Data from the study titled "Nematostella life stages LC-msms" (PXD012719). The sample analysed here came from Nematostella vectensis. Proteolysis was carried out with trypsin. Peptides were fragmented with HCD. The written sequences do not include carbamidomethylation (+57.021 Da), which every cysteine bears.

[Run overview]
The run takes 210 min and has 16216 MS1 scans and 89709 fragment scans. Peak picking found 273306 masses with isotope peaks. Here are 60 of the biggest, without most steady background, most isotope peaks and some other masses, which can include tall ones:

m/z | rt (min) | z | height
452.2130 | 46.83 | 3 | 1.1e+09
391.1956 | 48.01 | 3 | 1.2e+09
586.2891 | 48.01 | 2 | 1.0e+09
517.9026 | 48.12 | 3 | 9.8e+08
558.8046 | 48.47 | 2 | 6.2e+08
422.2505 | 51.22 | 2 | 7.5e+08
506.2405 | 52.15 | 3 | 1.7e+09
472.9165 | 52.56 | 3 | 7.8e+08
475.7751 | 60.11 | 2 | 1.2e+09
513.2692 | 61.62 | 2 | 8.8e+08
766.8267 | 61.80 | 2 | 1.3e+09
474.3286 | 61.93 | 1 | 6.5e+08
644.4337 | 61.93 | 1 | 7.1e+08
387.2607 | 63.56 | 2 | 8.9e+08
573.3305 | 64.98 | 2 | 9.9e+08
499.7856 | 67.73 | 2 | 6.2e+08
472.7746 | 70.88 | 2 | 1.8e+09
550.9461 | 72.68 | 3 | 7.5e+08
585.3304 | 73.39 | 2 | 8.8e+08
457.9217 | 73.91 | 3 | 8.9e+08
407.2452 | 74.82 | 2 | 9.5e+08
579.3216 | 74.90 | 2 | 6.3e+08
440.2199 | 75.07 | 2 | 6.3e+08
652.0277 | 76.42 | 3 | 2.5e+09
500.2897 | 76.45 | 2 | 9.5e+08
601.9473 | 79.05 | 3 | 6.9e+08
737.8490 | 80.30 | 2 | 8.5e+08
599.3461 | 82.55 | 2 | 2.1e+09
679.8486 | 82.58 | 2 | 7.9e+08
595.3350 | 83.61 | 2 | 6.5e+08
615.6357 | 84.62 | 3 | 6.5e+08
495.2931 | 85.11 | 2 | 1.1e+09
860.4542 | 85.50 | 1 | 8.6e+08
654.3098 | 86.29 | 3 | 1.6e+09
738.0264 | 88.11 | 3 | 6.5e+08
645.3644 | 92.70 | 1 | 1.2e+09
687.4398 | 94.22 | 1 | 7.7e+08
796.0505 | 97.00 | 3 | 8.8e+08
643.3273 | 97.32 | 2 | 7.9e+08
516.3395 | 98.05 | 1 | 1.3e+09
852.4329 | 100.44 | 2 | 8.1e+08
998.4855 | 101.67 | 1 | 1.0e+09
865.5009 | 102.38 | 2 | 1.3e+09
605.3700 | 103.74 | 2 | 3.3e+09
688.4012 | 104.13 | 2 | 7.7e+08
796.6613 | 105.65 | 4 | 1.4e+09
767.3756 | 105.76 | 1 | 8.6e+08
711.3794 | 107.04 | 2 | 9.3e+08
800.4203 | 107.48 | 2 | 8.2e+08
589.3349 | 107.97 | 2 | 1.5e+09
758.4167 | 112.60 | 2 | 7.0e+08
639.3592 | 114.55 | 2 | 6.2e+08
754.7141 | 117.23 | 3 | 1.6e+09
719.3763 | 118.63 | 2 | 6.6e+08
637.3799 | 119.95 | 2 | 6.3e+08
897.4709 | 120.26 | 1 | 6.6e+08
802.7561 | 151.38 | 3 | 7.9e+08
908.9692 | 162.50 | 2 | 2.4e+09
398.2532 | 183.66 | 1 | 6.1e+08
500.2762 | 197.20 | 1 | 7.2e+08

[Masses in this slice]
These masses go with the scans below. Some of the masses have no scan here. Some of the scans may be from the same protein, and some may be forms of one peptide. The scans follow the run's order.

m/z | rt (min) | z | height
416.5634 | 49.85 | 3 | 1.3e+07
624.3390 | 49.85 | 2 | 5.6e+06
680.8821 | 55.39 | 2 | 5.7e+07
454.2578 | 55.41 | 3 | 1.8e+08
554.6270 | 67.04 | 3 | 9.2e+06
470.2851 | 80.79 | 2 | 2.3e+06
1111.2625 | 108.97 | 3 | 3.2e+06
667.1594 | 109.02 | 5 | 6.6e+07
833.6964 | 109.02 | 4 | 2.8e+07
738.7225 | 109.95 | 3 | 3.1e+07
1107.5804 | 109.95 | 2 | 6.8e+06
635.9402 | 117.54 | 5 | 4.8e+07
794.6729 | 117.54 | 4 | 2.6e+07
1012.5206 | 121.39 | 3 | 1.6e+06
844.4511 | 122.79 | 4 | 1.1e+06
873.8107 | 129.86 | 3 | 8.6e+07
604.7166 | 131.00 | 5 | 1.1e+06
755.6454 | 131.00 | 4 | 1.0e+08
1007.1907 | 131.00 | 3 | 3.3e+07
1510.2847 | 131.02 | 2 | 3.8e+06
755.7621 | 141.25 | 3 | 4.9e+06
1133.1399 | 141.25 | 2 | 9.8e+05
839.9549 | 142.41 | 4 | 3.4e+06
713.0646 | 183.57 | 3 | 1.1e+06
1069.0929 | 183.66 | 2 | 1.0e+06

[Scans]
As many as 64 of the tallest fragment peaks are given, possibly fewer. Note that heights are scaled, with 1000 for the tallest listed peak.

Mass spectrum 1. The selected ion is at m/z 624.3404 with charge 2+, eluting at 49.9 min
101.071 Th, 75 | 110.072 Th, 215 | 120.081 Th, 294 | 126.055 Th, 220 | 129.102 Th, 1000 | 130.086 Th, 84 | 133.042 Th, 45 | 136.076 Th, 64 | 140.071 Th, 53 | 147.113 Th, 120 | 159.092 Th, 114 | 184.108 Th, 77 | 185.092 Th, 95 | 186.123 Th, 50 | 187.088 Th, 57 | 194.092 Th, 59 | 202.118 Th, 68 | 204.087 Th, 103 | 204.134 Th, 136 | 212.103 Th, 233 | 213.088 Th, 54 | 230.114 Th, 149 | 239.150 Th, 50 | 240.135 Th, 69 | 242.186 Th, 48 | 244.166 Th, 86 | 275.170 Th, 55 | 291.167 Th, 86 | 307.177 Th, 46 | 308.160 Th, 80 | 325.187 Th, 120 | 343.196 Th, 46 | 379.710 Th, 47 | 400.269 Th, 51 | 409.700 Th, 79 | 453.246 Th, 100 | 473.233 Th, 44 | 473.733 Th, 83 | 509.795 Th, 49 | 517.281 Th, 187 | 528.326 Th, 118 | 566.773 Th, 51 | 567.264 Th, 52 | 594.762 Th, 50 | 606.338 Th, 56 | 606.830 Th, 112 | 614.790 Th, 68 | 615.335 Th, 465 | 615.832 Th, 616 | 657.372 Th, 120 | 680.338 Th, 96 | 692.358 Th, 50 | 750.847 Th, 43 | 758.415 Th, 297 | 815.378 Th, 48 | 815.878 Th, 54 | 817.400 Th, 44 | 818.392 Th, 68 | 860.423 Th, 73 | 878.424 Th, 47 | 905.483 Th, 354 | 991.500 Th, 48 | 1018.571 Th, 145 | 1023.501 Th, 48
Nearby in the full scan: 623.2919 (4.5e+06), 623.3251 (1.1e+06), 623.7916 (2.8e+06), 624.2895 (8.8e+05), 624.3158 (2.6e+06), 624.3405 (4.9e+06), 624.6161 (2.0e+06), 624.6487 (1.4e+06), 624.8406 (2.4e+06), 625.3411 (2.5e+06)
Peptide matches:
1. QTIFTEQRPK, confident
Interpreted peaks: a1 = 101.071, Imm-F = 120.081, y1-H2O = 129.102, y1-NH3 = 130.086, y1 = 147.113, a2 = 202.118, b2-H2O = 212.103, b2-NH3 = 213.088, b2 = 230.114, y2 = 244.166, b3-H2O = 325.187, b3 = 343.196, y6^2+ = 379.710, y3 = 400.269, y7^2+ = 453.246, y4 = 528.326, p-H2O^2+ = 615.335, p-NH3^2+ = 615.832, y5 = 657.372, y6 = 758.415, y7 = 905.483, y8 = 1018.571

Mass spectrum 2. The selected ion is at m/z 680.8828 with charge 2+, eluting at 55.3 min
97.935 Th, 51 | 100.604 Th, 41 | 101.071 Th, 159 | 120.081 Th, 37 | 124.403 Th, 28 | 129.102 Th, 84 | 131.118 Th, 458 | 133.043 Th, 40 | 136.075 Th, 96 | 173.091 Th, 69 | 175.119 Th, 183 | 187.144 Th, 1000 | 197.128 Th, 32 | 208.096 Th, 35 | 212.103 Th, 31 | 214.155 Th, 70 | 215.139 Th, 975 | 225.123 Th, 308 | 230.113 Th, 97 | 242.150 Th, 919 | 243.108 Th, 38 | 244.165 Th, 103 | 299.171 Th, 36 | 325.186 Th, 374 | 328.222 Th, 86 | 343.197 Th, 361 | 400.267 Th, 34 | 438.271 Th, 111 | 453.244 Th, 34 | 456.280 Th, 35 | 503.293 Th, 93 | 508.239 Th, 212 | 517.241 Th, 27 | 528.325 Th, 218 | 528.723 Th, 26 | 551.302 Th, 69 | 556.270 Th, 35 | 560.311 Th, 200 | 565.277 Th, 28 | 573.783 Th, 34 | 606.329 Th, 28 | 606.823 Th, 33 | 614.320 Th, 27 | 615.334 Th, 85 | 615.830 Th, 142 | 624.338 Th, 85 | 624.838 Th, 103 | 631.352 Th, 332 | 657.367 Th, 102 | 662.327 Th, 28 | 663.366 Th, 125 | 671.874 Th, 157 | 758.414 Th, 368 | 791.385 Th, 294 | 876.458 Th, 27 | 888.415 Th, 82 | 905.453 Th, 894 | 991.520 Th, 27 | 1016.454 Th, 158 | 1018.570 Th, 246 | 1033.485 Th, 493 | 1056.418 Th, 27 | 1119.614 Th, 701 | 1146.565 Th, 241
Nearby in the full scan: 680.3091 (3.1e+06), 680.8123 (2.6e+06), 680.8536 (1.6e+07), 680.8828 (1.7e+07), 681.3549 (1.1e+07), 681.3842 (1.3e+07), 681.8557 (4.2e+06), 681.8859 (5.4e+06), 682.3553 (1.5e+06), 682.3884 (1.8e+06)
Relative to scan 1, the neutral mass is about 113.08 Da heavier. The peaks in common include that scan's y2, y3, y4, y5, y6, y7^2+ and y8. Shifted by that mass: scan 1's b2 to 343.197 (b3 here), b3 to 456.280 (b4 here).
Peptide matches:
1. IQTIFTEQRPK, confident
Interpreted peaks: Imm-Q = 101.071, Imm-F = 120.081, y1-H2O = 129.102, int. TI-CO = 187.144, int. TI-H2O = 197.128, int. QT-H2O = 212.103, a2 = 214.155, int. TI = 215.139, b2-NH3 = 225.123, int. QT = 230.113, b2 = 242.150, y2 = 244.165, b3-H2O = 325.186, b3 = 343.197, y3 = 400.267, b4-H2O = 438.271, y7^2+ = 453.244, b4 = 456.280, y4 = 528.325, y9-H2O^2+ = 551.302, y9^2+ = 560.311, y10-H2O^2+ = 615.334, y10-NH3^2+ = 615.830, y10^2+ = 624.338, y10^2+ isotope = 624.838, y5 = 657.367, p-H2O^2+ = 671.874, y6 = 758.414, y8 = 1018.570, y9 = 1119.614

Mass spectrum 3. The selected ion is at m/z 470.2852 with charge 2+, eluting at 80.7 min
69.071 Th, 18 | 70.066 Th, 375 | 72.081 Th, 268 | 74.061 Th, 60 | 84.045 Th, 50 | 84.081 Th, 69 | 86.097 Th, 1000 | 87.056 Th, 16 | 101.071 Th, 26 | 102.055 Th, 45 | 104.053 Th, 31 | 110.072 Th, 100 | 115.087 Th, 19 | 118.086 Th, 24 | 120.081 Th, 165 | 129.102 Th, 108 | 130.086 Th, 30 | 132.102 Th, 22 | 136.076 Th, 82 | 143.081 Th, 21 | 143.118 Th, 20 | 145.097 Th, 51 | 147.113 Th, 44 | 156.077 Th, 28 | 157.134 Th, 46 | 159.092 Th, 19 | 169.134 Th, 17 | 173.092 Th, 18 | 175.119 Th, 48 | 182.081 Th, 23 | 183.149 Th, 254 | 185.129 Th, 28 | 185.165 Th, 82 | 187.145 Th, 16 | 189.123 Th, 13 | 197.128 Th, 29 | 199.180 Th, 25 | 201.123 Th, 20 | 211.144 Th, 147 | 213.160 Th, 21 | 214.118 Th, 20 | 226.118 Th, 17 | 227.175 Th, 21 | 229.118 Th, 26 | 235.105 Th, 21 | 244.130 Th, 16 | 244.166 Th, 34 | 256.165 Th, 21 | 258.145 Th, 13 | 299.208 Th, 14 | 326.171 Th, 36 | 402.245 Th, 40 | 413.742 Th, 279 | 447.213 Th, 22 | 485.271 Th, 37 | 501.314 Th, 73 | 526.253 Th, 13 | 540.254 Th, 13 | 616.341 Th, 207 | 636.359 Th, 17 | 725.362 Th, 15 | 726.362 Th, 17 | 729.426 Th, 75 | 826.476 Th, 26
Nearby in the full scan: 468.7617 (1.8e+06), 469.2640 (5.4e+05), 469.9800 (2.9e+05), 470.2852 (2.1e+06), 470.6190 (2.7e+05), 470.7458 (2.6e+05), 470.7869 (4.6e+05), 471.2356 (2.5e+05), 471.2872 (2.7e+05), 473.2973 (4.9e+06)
Peptide matches:
1. LPIDVLNR, confident
Interpreted peaks: Imm-P = 70.066, Imm-V = 72.081, Imm-L/I = 86.097, Imm-N = 87.056, y1 = 175.119, a2 = 183.149, int. VL-CO = 185.165, int. ID-CO = 201.123, b2 = 211.144, int. VL = 213.160, int. ID = 229.118, int. PID = 326.171, y3 = 402.245, y7^2+ = 413.742, y4 = 501.314, y5 = 616.341, y6 = 729.426, y7 = 826.476

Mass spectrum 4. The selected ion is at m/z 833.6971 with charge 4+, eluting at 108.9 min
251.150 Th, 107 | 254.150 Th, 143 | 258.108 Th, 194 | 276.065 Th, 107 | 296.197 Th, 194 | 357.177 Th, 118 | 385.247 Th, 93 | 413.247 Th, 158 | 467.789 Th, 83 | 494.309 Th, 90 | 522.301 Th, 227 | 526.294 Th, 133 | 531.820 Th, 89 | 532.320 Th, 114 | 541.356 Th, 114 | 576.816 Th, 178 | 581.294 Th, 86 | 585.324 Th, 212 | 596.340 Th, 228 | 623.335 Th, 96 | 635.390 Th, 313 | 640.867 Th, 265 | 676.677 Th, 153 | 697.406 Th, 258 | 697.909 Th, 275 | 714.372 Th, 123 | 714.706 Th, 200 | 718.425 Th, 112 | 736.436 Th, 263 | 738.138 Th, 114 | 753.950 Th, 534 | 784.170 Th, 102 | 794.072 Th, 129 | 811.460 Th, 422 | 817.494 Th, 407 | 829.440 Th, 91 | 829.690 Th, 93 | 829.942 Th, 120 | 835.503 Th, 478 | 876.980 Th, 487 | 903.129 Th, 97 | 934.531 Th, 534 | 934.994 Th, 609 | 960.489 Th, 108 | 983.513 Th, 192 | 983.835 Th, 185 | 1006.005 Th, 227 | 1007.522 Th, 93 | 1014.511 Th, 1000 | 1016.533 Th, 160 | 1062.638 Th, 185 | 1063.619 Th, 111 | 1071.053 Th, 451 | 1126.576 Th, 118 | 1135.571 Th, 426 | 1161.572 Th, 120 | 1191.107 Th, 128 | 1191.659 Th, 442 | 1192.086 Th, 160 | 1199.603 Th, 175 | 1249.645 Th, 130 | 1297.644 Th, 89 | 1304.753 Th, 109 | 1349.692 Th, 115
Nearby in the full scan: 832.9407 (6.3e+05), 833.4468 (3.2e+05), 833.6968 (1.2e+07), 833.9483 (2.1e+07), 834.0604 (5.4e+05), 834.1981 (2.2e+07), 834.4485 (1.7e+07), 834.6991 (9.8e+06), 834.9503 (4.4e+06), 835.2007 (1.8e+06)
Peptide matches:
1. VTLAHLTVVQELCDMDLLKTPEHFPIRR, confident
Interpreted peaks: int. HL = 251.150, int. QE = 258.108, int. CD = 276.065, b3-H2O = 296.197, int. VQE = 357.177, b4 = 385.247, y6^2+ = 413.247, b9^2+ = 467.789, a5 = 494.309, b5 = 522.301, y8^2+ = 526.294, b10^2+ = 531.820, b10^2+ isotope = 532.320, y4 = 541.356, y9^2+ = 576.816, b11^2+ = 596.340, y15^3+ = 623.335, b6 = 635.390, y10^2+ = 640.867, y16^3+ = 676.677, y11^2+ = 697.406, y11^2+ isotope = 697.909, y17^3+ = 714.372, y17^3+ isotope = 714.706, b7-H2O = 718.425, b7 = 736.436, y12^2+ = 753.950, y13^2+ = 811.460, b8-H2O = 817.494, p-NH3^4+ = 829.440, p-NH3^4+ isotope = 829.690, p-NH3^4+ 2nd isotope = 829.942, b8 = 835.503, y14^2+ = 876.980, y16-NH3^2+ = 1006.005, y16^2+ = 1014.511, b10 = 1062.638, y17^2+ = 1071.053, y18-H2O^2+ = 1126.576, y18^2+ = 1135.571, b11 = 1191.659, y19^2+ = 1199.603, b12 = 1304.753

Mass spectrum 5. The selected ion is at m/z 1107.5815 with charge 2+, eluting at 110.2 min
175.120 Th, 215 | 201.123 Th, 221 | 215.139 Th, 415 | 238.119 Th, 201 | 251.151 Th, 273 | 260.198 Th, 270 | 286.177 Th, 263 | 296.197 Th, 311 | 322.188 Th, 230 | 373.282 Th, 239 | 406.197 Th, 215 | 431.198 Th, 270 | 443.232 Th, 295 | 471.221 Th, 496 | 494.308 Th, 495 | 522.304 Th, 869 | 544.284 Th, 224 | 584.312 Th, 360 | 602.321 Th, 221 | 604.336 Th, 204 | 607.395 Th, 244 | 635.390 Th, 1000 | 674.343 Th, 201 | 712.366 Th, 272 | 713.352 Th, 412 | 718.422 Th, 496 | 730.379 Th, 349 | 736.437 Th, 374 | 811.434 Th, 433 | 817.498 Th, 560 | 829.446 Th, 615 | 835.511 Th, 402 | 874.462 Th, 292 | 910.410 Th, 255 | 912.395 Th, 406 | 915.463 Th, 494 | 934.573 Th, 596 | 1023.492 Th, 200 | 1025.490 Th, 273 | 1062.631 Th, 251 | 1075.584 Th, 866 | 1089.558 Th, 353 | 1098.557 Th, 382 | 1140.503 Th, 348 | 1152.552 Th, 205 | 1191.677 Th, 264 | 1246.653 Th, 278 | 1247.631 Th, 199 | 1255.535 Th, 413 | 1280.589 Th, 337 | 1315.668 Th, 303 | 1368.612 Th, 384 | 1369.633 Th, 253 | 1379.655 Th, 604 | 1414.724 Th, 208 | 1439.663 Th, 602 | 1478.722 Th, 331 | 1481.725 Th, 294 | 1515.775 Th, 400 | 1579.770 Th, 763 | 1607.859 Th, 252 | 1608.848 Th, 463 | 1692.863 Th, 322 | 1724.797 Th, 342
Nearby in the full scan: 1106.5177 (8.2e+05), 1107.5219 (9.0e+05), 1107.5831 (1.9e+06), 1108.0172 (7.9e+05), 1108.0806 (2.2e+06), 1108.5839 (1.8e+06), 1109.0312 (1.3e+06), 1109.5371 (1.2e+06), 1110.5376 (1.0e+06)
Relative to scan 4, the neutral mass is about 1117.61 Da lighter. The peaks in common include that scan's b5, b6, b7, b8, b10 and b11.
Peptide matches:
1. VTLAHLTVVQELCDM[+15.9949]DLLK, confident
Interpreted peaks: b2 = 201.123, int. TL = 215.139, int. HL = 251.151, y2 = 260.198, int. TLA = 286.177, b3-H2O = 296.197, int. LAH = 322.188, y3 = 373.282, a5 = 494.308, b5 = 522.304, a6 = 607.395, b6 = 635.390, b7-H2O = 718.422, b7 = 736.437, b8-H2O = 817.498, b8 = 835.511, y7 = 910.410, y15^2+ = 915.463, b9 = 934.573, y8 = 1023.492, b10 = 1062.631, p-CH4SO^2+ = 1075.584, b11 = 1191.677, y10 = 1280.589, y11-CH4SO = 1315.668, y11 = 1379.655, y12-CH4SO = 1414.724, y12 = 1478.722, y13-CH4SO = 1515.775, y13 = 1579.770, y14 = 1692.863

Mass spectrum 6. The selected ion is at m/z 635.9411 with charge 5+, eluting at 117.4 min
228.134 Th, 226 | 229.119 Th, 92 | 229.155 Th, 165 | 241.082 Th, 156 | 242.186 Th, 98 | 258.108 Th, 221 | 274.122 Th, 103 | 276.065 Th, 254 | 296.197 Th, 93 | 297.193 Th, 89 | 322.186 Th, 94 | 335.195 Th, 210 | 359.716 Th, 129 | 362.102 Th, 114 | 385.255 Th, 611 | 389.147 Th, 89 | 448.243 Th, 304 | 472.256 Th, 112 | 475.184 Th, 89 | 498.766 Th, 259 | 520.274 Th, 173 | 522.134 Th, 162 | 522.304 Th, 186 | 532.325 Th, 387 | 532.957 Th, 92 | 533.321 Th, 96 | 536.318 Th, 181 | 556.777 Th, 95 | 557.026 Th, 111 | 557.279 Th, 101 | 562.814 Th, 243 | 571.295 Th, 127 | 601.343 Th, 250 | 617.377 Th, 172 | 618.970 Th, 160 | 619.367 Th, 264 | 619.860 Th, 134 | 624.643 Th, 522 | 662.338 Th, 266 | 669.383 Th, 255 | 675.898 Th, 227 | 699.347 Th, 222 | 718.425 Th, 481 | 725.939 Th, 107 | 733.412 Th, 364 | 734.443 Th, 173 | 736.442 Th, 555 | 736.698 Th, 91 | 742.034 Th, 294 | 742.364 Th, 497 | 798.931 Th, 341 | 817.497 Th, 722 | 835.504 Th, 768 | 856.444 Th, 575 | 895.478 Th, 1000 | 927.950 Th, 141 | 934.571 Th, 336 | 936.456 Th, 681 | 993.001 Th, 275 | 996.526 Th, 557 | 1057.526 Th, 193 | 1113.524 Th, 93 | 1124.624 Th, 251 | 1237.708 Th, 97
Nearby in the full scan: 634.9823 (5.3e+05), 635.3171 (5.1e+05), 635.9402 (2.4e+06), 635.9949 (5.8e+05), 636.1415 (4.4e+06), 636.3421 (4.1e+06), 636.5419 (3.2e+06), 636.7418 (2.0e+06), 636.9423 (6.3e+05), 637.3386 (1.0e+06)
Compared with scan 4, this peptide measures about 156.09 Da lighter. Shared peaks include that scan's b5, b7 and b8. Shifted by that mass, divided by the ion's charge: scan 4's y4 to 385.255 (y3 here), y6^2+ to 335.195 (y5^2+ here), y8^2+ to 448.243 (y7^2+ here), y9^2+ to 498.766 (y8^2+ here), y10^2+ to 562.814 (y9^2+ here).
Peptide matches:
1. VTLAHLTVVQELCDMDLLKTPEHFPIR, confident
Interpreted peaks: int. VQ = 228.134, int. DL = 229.119, int. LK = 242.186, int. QE = 258.108, int. LC = 274.122, int. CD = 276.065, b3-H2O = 296.197, int. LAH = 322.186, y5^2+ = 335.195, b7-H2O^2+ = 359.716, int. DMD = 362.102, y3 = 385.255, int. LCD = 389.147, y7^2+ = 448.243, int. DMDL = 475.184, y8^2+ = 498.766, int. CDMD = 522.134, b5 = 522.304, y4 = 532.325, y13^3+ = 532.957, y9^2+ = 562.814, y14^3+ = 571.295, b6-H2O = 617.377, y15^3+ = 624.643, y16^3+ = 662.338, y5 = 669.383, y11^2+ = 675.898, b7-H2O = 718.425, y12^2+ = 733.412, b7 = 736.442, y13^2+ = 798.931, b8-H2O = 817.497, b8 = 835.504, y14^2+ = 856.444, y7 = 895.478, y15-NH3^2+ = 927.950, b9 = 934.571, y15^2+ = 936.456, y16^2+ = 993.001, y8 = 996.526, y17^2+ = 1057.526, y9 = 1124.624, y10 = 1237.708

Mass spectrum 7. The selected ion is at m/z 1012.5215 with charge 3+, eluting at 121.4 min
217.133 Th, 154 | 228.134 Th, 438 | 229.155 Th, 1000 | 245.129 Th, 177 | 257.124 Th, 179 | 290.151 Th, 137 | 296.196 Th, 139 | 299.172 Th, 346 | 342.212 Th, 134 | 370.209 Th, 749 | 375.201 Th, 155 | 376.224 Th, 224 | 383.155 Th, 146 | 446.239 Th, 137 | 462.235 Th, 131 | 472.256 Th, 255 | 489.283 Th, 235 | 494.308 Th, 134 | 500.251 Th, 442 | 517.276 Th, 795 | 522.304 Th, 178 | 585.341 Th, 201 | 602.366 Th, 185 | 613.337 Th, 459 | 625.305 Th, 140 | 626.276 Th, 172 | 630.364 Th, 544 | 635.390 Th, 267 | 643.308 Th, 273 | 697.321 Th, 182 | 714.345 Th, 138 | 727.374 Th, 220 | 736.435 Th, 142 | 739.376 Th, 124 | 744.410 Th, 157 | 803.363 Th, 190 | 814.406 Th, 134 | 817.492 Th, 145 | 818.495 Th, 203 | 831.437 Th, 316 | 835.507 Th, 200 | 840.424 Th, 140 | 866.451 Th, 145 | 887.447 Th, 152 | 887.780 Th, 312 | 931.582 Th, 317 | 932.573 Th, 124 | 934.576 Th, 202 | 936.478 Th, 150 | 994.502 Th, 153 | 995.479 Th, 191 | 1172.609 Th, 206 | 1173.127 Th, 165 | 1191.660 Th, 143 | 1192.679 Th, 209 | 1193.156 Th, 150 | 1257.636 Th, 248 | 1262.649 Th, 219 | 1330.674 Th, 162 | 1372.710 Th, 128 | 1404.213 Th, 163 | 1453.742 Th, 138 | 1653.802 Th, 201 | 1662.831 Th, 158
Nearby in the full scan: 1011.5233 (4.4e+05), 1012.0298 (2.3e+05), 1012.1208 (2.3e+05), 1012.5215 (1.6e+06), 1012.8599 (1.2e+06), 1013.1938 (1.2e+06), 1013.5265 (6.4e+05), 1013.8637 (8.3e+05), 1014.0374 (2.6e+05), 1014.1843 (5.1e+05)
Relative to scan 5, the neutral mass is about 821.39 Da heavier. The peaks in common include scan 5's b5, b6, b7, b8 and b9.
Peptide matches:
1. VTLAHLTVVQELCDM[+15.9949]DLLKTPEHFPI, fairly confident
Interpreted peaks: y2 = 229.155, b3-H2O = 296.196, y3 = 376.224, a5 = 494.308, b5 = 522.304, b6 = 635.390, b7 = 736.435, y6 = 739.376, b8-H2O = 817.492, b8 = 835.507, y7 = 840.424, b9 = 934.576, y21^2+ = 1257.636, b23^2+ = 1330.674, b24^2+ = 1404.213

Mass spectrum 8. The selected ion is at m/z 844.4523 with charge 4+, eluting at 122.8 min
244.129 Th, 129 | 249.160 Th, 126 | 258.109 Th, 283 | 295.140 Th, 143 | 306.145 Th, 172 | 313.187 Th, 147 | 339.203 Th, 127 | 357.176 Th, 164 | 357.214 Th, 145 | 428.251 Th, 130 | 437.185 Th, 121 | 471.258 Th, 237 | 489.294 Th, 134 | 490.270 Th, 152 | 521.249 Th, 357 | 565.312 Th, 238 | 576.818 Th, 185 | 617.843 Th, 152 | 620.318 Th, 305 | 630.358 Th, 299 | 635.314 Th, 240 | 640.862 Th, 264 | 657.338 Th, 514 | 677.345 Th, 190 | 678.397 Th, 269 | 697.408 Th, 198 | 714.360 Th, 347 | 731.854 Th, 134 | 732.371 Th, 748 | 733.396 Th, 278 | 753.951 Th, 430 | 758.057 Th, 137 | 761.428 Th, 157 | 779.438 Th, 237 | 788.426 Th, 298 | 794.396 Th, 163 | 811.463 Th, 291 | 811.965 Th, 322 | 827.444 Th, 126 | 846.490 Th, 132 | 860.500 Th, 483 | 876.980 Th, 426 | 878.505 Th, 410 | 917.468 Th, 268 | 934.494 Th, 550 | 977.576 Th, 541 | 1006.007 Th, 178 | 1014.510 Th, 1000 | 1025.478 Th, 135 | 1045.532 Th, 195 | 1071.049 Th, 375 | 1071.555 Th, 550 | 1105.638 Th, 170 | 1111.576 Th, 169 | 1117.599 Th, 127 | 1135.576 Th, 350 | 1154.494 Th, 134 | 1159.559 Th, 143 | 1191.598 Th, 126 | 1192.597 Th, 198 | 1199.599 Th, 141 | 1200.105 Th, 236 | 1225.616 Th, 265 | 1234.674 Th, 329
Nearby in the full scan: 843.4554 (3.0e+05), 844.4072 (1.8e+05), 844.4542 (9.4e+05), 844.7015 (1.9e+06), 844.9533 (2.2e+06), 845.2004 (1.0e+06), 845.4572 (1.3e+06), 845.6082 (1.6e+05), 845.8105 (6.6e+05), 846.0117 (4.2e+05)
Compared with scan 4, this peptide measures about 43.02 Da heavier. The peaks in common include that scan's y12^2+, y13^2+, y14^2+, y16^2+, y17^2+, y17^3+, y18^2+ and y19^2+. Shifted by that mass, divided by the ion's charge: that scan's b5 to 565.312, b6 to 678.397, b7 to 779.438, b8 to 878.505, b9^2+ to 489.294.
Peptide matches:
1. [+43.0058]-VTLAHLTVVQELCDMDLLKTPEHFPIRR, leaning
Interpreted peaks: b2 = 244.129, int. QE = 258.109, b3-H2O = 339.203, int. VQE = 357.176, b3 = 357.214, b4 = 428.251, b9^2+ = 489.294, b5 = 565.312, y9^2+ = 576.818, b11^2+ = 617.843, y10^2+ = 640.862, b6 = 678.397, y11^2+ = 697.408, y17^3+ = 714.360, y12^2+ = 753.951, b7-H2O = 761.428, b7 = 779.438, y13^2+ = 811.463, y13^2+ isotope = 811.965, b8-H2O = 860.500, y14^2+ = 876.980, b8 = 878.505, y15^2+ = 934.494, b9 = 977.576, y16-NH3^2+ = 1006.007, y16^2+ = 1014.510, y17^2+ = 1071.049, y17^2+ isotope = 1071.555, b10 = 1105.638, y18^2+ = 1135.576, y19^2+ = 1199.599, y19^2+ isotope = 1200.105, b11 = 1234.674

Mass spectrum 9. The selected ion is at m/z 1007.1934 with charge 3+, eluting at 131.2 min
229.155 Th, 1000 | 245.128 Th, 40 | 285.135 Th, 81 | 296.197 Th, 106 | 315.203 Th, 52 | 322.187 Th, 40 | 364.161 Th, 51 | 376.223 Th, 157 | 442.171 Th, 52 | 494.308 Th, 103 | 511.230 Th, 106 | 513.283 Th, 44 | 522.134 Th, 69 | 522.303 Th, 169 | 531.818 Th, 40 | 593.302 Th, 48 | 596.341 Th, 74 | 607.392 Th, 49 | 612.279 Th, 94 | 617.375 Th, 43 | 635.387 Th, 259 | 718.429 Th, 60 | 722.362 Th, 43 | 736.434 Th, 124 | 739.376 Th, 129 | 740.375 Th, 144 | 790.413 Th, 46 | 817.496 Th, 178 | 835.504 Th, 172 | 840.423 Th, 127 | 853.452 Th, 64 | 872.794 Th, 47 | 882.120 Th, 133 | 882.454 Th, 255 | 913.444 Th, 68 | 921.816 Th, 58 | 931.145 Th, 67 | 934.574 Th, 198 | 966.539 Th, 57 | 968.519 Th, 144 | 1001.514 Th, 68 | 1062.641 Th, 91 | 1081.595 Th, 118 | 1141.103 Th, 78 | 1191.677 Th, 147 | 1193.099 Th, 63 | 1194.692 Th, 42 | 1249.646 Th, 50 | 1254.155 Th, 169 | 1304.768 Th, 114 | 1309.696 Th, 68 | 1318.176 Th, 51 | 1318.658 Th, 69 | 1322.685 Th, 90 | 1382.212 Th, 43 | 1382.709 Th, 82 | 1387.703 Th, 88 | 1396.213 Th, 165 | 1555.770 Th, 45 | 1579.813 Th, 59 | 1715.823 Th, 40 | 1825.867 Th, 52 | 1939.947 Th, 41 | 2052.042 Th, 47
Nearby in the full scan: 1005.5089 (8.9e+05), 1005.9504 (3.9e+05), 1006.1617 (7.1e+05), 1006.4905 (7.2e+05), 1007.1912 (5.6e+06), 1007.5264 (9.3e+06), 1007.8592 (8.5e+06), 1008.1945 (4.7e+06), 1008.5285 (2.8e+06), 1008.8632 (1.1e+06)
Relative to scan 7, this peptide measures about 15.98 Da lighter. Shared peaks include that scan's b6, b7, b8, b9, y2, y3, y6 and y7. Moved by the same mass, divided by the ion's charge: scan 7's b23^2+ to 1322.685, b24^2+ to 1396.213, y21^2+ to 1249.646.
Peptide matches:
1. VTLAHLTVVQELCDMDLLKTPEHFPI, confident
Interpreted peaks: y2 = 229.155, int. FP = 245.128, int. HF = 285.135, b3-H2O = 296.197, int. LAH = 322.187, int. PEH = 364.161, y3 = 376.223, a5 = 494.308, int. PEHF = 511.230, y4 = 513.283, int. CDMD = 522.134, b5 = 522.303, b10^2+ = 531.818, b11^2+ = 596.341, a6 = 607.392, b6-H2O = 617.375, b6 = 635.387, b7-H2O = 718.429, b7 = 736.434, y6 = 739.376, b14^2+ = 790.413, b8-H2O = 817.496, b8 = 835.504, y7 = 840.423, b16^2+ = 913.444, b9 = 934.574, y8 = 968.519, p-NH3^3+ = 1001.514, b10 = 1062.641, y9 = 1081.595, b20^2+ = 1141.103, b11 = 1191.677, y20^2+ = 1193.099, y10 = 1194.692, y21^2+ = 1249.646, b22^2+ = 1254.155, b12 = 1304.768, y22^2+ = 1318.176, b23^2+ = 1322.685, b24-NH3^2+ = 1387.703, b24^2+ = 1396.213, y13 = 1555.770, b14 = 1579.813, y14 = 1715.823, b16 = 1825.867, y16-H2O = 1939.947, b18 = 2052.042

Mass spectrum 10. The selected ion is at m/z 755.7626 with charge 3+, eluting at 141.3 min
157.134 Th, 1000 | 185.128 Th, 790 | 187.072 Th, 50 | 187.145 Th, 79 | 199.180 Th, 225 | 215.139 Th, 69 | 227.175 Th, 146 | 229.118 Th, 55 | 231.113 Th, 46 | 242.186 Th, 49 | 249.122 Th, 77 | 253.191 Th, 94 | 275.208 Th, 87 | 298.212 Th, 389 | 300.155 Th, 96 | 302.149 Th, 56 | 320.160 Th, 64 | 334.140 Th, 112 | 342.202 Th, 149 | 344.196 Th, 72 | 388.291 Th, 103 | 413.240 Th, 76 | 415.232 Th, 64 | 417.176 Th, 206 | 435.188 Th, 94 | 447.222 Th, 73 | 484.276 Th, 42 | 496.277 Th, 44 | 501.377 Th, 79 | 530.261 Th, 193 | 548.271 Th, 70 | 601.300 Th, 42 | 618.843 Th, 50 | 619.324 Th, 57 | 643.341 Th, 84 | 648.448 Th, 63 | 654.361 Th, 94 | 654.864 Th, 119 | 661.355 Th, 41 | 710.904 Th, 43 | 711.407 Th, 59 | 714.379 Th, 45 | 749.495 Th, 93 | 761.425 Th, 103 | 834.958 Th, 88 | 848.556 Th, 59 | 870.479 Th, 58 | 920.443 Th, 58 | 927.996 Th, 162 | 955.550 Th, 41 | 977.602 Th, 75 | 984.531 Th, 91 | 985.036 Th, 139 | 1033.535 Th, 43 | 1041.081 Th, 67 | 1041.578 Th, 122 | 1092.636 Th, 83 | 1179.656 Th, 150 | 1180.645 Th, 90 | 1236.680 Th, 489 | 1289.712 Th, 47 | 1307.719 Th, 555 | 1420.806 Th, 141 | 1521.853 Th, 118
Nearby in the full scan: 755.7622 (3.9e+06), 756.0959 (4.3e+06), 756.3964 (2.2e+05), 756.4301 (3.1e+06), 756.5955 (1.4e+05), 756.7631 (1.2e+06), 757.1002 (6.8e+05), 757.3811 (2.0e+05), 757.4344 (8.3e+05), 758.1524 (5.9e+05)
Peptide matches:
1. AILLDAFTIAGSDEVTFILKK, confident
Interpreted peaks: a2 = 157.134, b2 = 185.128, int. DA = 187.072, int. TI-CO = 187.145, int. IL-CO = 199.180, int. TI = 215.139, int. IL = 227.175, int. LD = 229.118, int. FT-H2O = 231.113, int. LK = 242.186, int. FT = 249.122, y2 = 275.208, b3 = 298.212, int. LDA = 300.155, int. AFT-H2O = 302.149, int. AFT = 320.160, int. DAF = 334.140, int. LLD = 342.202, y3 = 388.291, int. LLDA = 413.240, int. DAFT = 435.188, int. LDAF = 447.222, y4 = 501.377, y11^2+ = 618.843, y5 = 648.448, y12^2+ = 654.361, y12^2+ isotope = 654.864, y13^2+ = 710.904, y13^2+ isotope = 711.407, y6 = 749.495, y14^2+ = 761.425, y15^2+ = 834.958, y7 = 848.556, y16^2+ = 870.479, y17^2+ = 927.996, y8 = 977.602, y18^2+ = 984.531, y18^2+ isotope = 985.036, y19^2+ = 1041.081, y19^2+ isotope = 1041.578, y9 = 1092.636, y10 = 1179.656, y11 = 1236.680, y12-H2O = 1289.712, y12 = 1307.719, y13 = 1420.806, y14 = 1521.853

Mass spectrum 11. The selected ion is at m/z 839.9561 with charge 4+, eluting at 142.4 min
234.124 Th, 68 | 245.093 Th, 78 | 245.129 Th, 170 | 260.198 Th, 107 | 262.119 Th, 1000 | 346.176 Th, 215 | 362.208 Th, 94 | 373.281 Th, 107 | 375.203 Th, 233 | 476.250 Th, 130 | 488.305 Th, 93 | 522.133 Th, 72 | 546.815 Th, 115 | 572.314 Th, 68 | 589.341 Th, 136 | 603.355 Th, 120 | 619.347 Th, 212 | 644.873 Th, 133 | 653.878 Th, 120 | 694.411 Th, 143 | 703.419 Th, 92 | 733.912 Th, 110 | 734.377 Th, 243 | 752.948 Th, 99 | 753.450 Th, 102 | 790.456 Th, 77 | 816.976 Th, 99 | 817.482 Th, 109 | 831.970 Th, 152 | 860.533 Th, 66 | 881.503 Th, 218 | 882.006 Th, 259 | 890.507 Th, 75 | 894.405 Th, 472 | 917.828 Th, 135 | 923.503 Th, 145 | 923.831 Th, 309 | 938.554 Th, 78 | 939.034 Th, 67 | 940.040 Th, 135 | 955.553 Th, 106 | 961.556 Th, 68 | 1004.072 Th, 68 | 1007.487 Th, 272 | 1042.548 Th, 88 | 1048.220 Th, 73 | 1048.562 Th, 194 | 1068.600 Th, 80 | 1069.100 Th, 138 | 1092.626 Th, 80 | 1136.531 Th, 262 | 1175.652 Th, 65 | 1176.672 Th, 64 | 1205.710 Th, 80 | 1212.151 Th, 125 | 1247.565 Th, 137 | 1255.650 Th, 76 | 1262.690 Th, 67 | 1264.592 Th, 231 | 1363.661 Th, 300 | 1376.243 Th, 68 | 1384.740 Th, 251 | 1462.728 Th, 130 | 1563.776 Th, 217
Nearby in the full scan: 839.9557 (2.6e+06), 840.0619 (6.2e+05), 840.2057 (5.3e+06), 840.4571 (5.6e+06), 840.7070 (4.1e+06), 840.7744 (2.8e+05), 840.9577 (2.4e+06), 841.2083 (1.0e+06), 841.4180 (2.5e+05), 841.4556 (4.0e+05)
Peptide matches:
1. TLFNIPFTPKVTLAHLTVVQELCDMDLLK, confident
Interpreted peaks: int. FN-CO = 234.124, int. PF = 245.129, y2 = 260.198, int. FN = 262.119, int. PFT = 346.176, b3 = 362.208, y3 = 373.281, int. LFN = 375.203, b4 = 476.250, y4 = 488.305, int. CDMD = 522.133, b5-NH3 = 572.314, b5 = 589.341, y5 = 619.347, y6 = 734.377, b15-H2O^2+ = 831.970, y7 = 894.405, y24^3+ = 923.503, y24^3+ isotope = 923.831, b17-H2O^2+ = 939.034, y8 = 1007.487, y27^3+ = 1048.220, y27^3+ isotope = 1048.562, y9 = 1136.531, b21^2+ = 1175.652, y21^2+ = 1212.151, y10-NH3 = 1247.565, y22^2+ = 1262.690, y10 = 1264.592, y11 = 1363.661, y24-NH3^2+ = 1376.243, y24^2+ = 1384.740, y12 = 1462.728, y13 = 1563.776

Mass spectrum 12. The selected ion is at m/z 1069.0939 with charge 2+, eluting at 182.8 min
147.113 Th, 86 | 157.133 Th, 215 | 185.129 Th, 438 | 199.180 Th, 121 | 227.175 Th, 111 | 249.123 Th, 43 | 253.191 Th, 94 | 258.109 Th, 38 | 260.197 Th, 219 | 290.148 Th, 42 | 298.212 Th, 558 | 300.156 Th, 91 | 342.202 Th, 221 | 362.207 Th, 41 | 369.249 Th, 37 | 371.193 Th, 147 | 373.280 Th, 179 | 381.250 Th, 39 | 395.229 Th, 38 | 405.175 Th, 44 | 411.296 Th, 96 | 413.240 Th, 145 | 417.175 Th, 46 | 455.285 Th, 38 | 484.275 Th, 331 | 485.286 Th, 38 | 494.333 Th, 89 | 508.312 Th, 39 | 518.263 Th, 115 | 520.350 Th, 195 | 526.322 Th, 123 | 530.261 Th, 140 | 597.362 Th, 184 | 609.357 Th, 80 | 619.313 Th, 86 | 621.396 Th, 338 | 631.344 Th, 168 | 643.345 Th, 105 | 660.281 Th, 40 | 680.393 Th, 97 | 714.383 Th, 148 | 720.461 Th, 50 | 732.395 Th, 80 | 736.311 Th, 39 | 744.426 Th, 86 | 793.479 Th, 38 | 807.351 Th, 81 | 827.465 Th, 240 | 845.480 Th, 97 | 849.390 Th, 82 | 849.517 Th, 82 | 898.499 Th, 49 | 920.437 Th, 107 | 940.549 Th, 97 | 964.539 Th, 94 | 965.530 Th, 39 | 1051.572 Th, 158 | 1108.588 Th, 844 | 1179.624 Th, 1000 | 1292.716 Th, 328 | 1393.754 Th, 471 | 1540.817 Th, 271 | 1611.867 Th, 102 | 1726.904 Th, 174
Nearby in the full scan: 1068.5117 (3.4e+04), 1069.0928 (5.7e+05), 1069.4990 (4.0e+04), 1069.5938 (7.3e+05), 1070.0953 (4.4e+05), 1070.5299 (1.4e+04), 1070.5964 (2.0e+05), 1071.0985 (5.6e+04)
Compared with scan 10, the neutral mass is about 128.09 Da lighter. Recurring here: that scan's b2 and b3. Moved by the same mass: that scan's y2 to 147.113 (y1 here), y3 to 260.197 (y2 here), y4 to 373.280 (y3 here), y5 to 520.350 (y4 here), y6 to 621.396 (y5 here).
Peptide matches:
1. AILLDAFTIAGSDEVTFILK, confident
Interpreted peaks: y1 = 147.113, a2 = 157.133, b2 = 185.129, int. IL-CO = 199.180, int. IL = 227.175, int. FT = 249.123, y2 = 260.197, b3 = 298.212, int. LDA = 300.156, int. LLD = 342.202, int. FTI = 362.207, y3 = 373.280, b4 = 411.296, int. LLDA = 413.240, int. ILLD = 455.285, b5-H2O = 508.312, y4 = 520.350, b5 = 526.322, b6 = 597.362, y5 = 621.396, y6 = 720.461, b7 = 744.426, b8-H2O = 827.465, b8 = 845.480, y7 = 849.517, b9-H2O = 940.549, y8 = 964.539, y9 = 1051.572, y10 = 1108.588, y11 = 1179.624, y12 = 1292.716, y13 = 1393.754, y14 = 1540.817, y15 = 1611.867, y16 = 1726.904

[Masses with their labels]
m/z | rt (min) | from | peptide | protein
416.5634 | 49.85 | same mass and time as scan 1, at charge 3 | QTIFTEQRPK | Vitellogenin (A7S177)
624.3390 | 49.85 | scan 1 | QTIFTEQRPK | Vitellogenin (A7S177)
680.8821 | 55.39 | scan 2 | IQTIFTEQRPK | Vitellogenin (A7S177)
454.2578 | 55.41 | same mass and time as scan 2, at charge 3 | IQTIFTEQRPK | Vitellogenin (A7S177)
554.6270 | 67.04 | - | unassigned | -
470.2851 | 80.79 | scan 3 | LPIDVLNR | Vitellogenin (A7S177)
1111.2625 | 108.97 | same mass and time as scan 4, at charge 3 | VTLAHLTVVQELCDMDLLKTPEHFPIRR | Vitellogenin (A7S177)
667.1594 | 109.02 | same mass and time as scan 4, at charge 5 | VTLAHLTVVQELCDMDLLKTPEHFPIRR | Vitellogenin (A7S177)
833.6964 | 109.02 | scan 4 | VTLAHLTVVQELCDMDLLKTPEHFPIRR | Vitellogenin (A7S177)
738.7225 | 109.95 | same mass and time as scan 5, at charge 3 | VTLAHLTVVQELCDM[+15.9949]DLLK | Vitellogenin (A7S177)
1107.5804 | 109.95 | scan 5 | VTLAHLTVVQELCDM[+15.9949]DLLK | Vitellogenin (A7S177)
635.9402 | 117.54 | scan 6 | VTLAHLTVVQELCDMDLLKTPEHFPIR | Vitellogenin (A7S177)
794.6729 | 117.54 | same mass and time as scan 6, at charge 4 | VTLAHLTVVQELCDMDLLKTPEHFPIR | Vitellogenin (A7S177)
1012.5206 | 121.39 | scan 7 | VTLAHLTVVQELCDM[+15.9949]DLLKTPEHFPI | Vitellogenin (A7S177)
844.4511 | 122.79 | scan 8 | [+43.0058]-VTLAHLTVVQELCDMDLLKTPEHFPIRR (uncertain) | Vitellogenin (A7S177), if the peptide is right
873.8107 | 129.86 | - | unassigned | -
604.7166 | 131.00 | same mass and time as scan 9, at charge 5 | VTLAHLTVVQELCDMDLLKTPEHFPI | Vitellogenin (A7S177)
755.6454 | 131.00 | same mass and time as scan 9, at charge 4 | VTLAHLTVVQELCDMDLLKTPEHFPI | Vitellogenin (A7S177)
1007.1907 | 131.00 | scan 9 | VTLAHLTVVQELCDMDLLKTPEHFPI | Vitellogenin (A7S177)
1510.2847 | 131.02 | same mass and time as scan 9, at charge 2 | VTLAHLTVVQELCDMDLLKTPEHFPI | Vitellogenin (A7S177)
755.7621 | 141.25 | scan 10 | AILLDAFTIAGSDEVTFILKK | Vitellogenin (A7S177)
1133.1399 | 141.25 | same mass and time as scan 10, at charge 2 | AILLDAFTIAGSDEVTFILKK | Vitellogenin (A7S177)
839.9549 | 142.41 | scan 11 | TLFNIPFTPKVTLAHLTVVQELCDMDLLK | Vitellogenin (A7S177)
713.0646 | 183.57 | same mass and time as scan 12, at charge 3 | AILLDAFTIAGSDEVTFILK | Vitellogenin (A7S177)
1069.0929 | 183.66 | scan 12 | AILLDAFTIAGSDEVTFILK | Vitellogenin (A7S177)

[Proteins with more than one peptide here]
- Scans 1, 2, 3, 4, 5, 6, 7, 9, 10, 11 and 12: 10 peptides of Vitellogenin (NEMVEDRAFT_v1g205229, A7S177). These scans cover residues 429-439, 442-462 and 469-514 of its 1488 residues. Scan 8 may belong here too.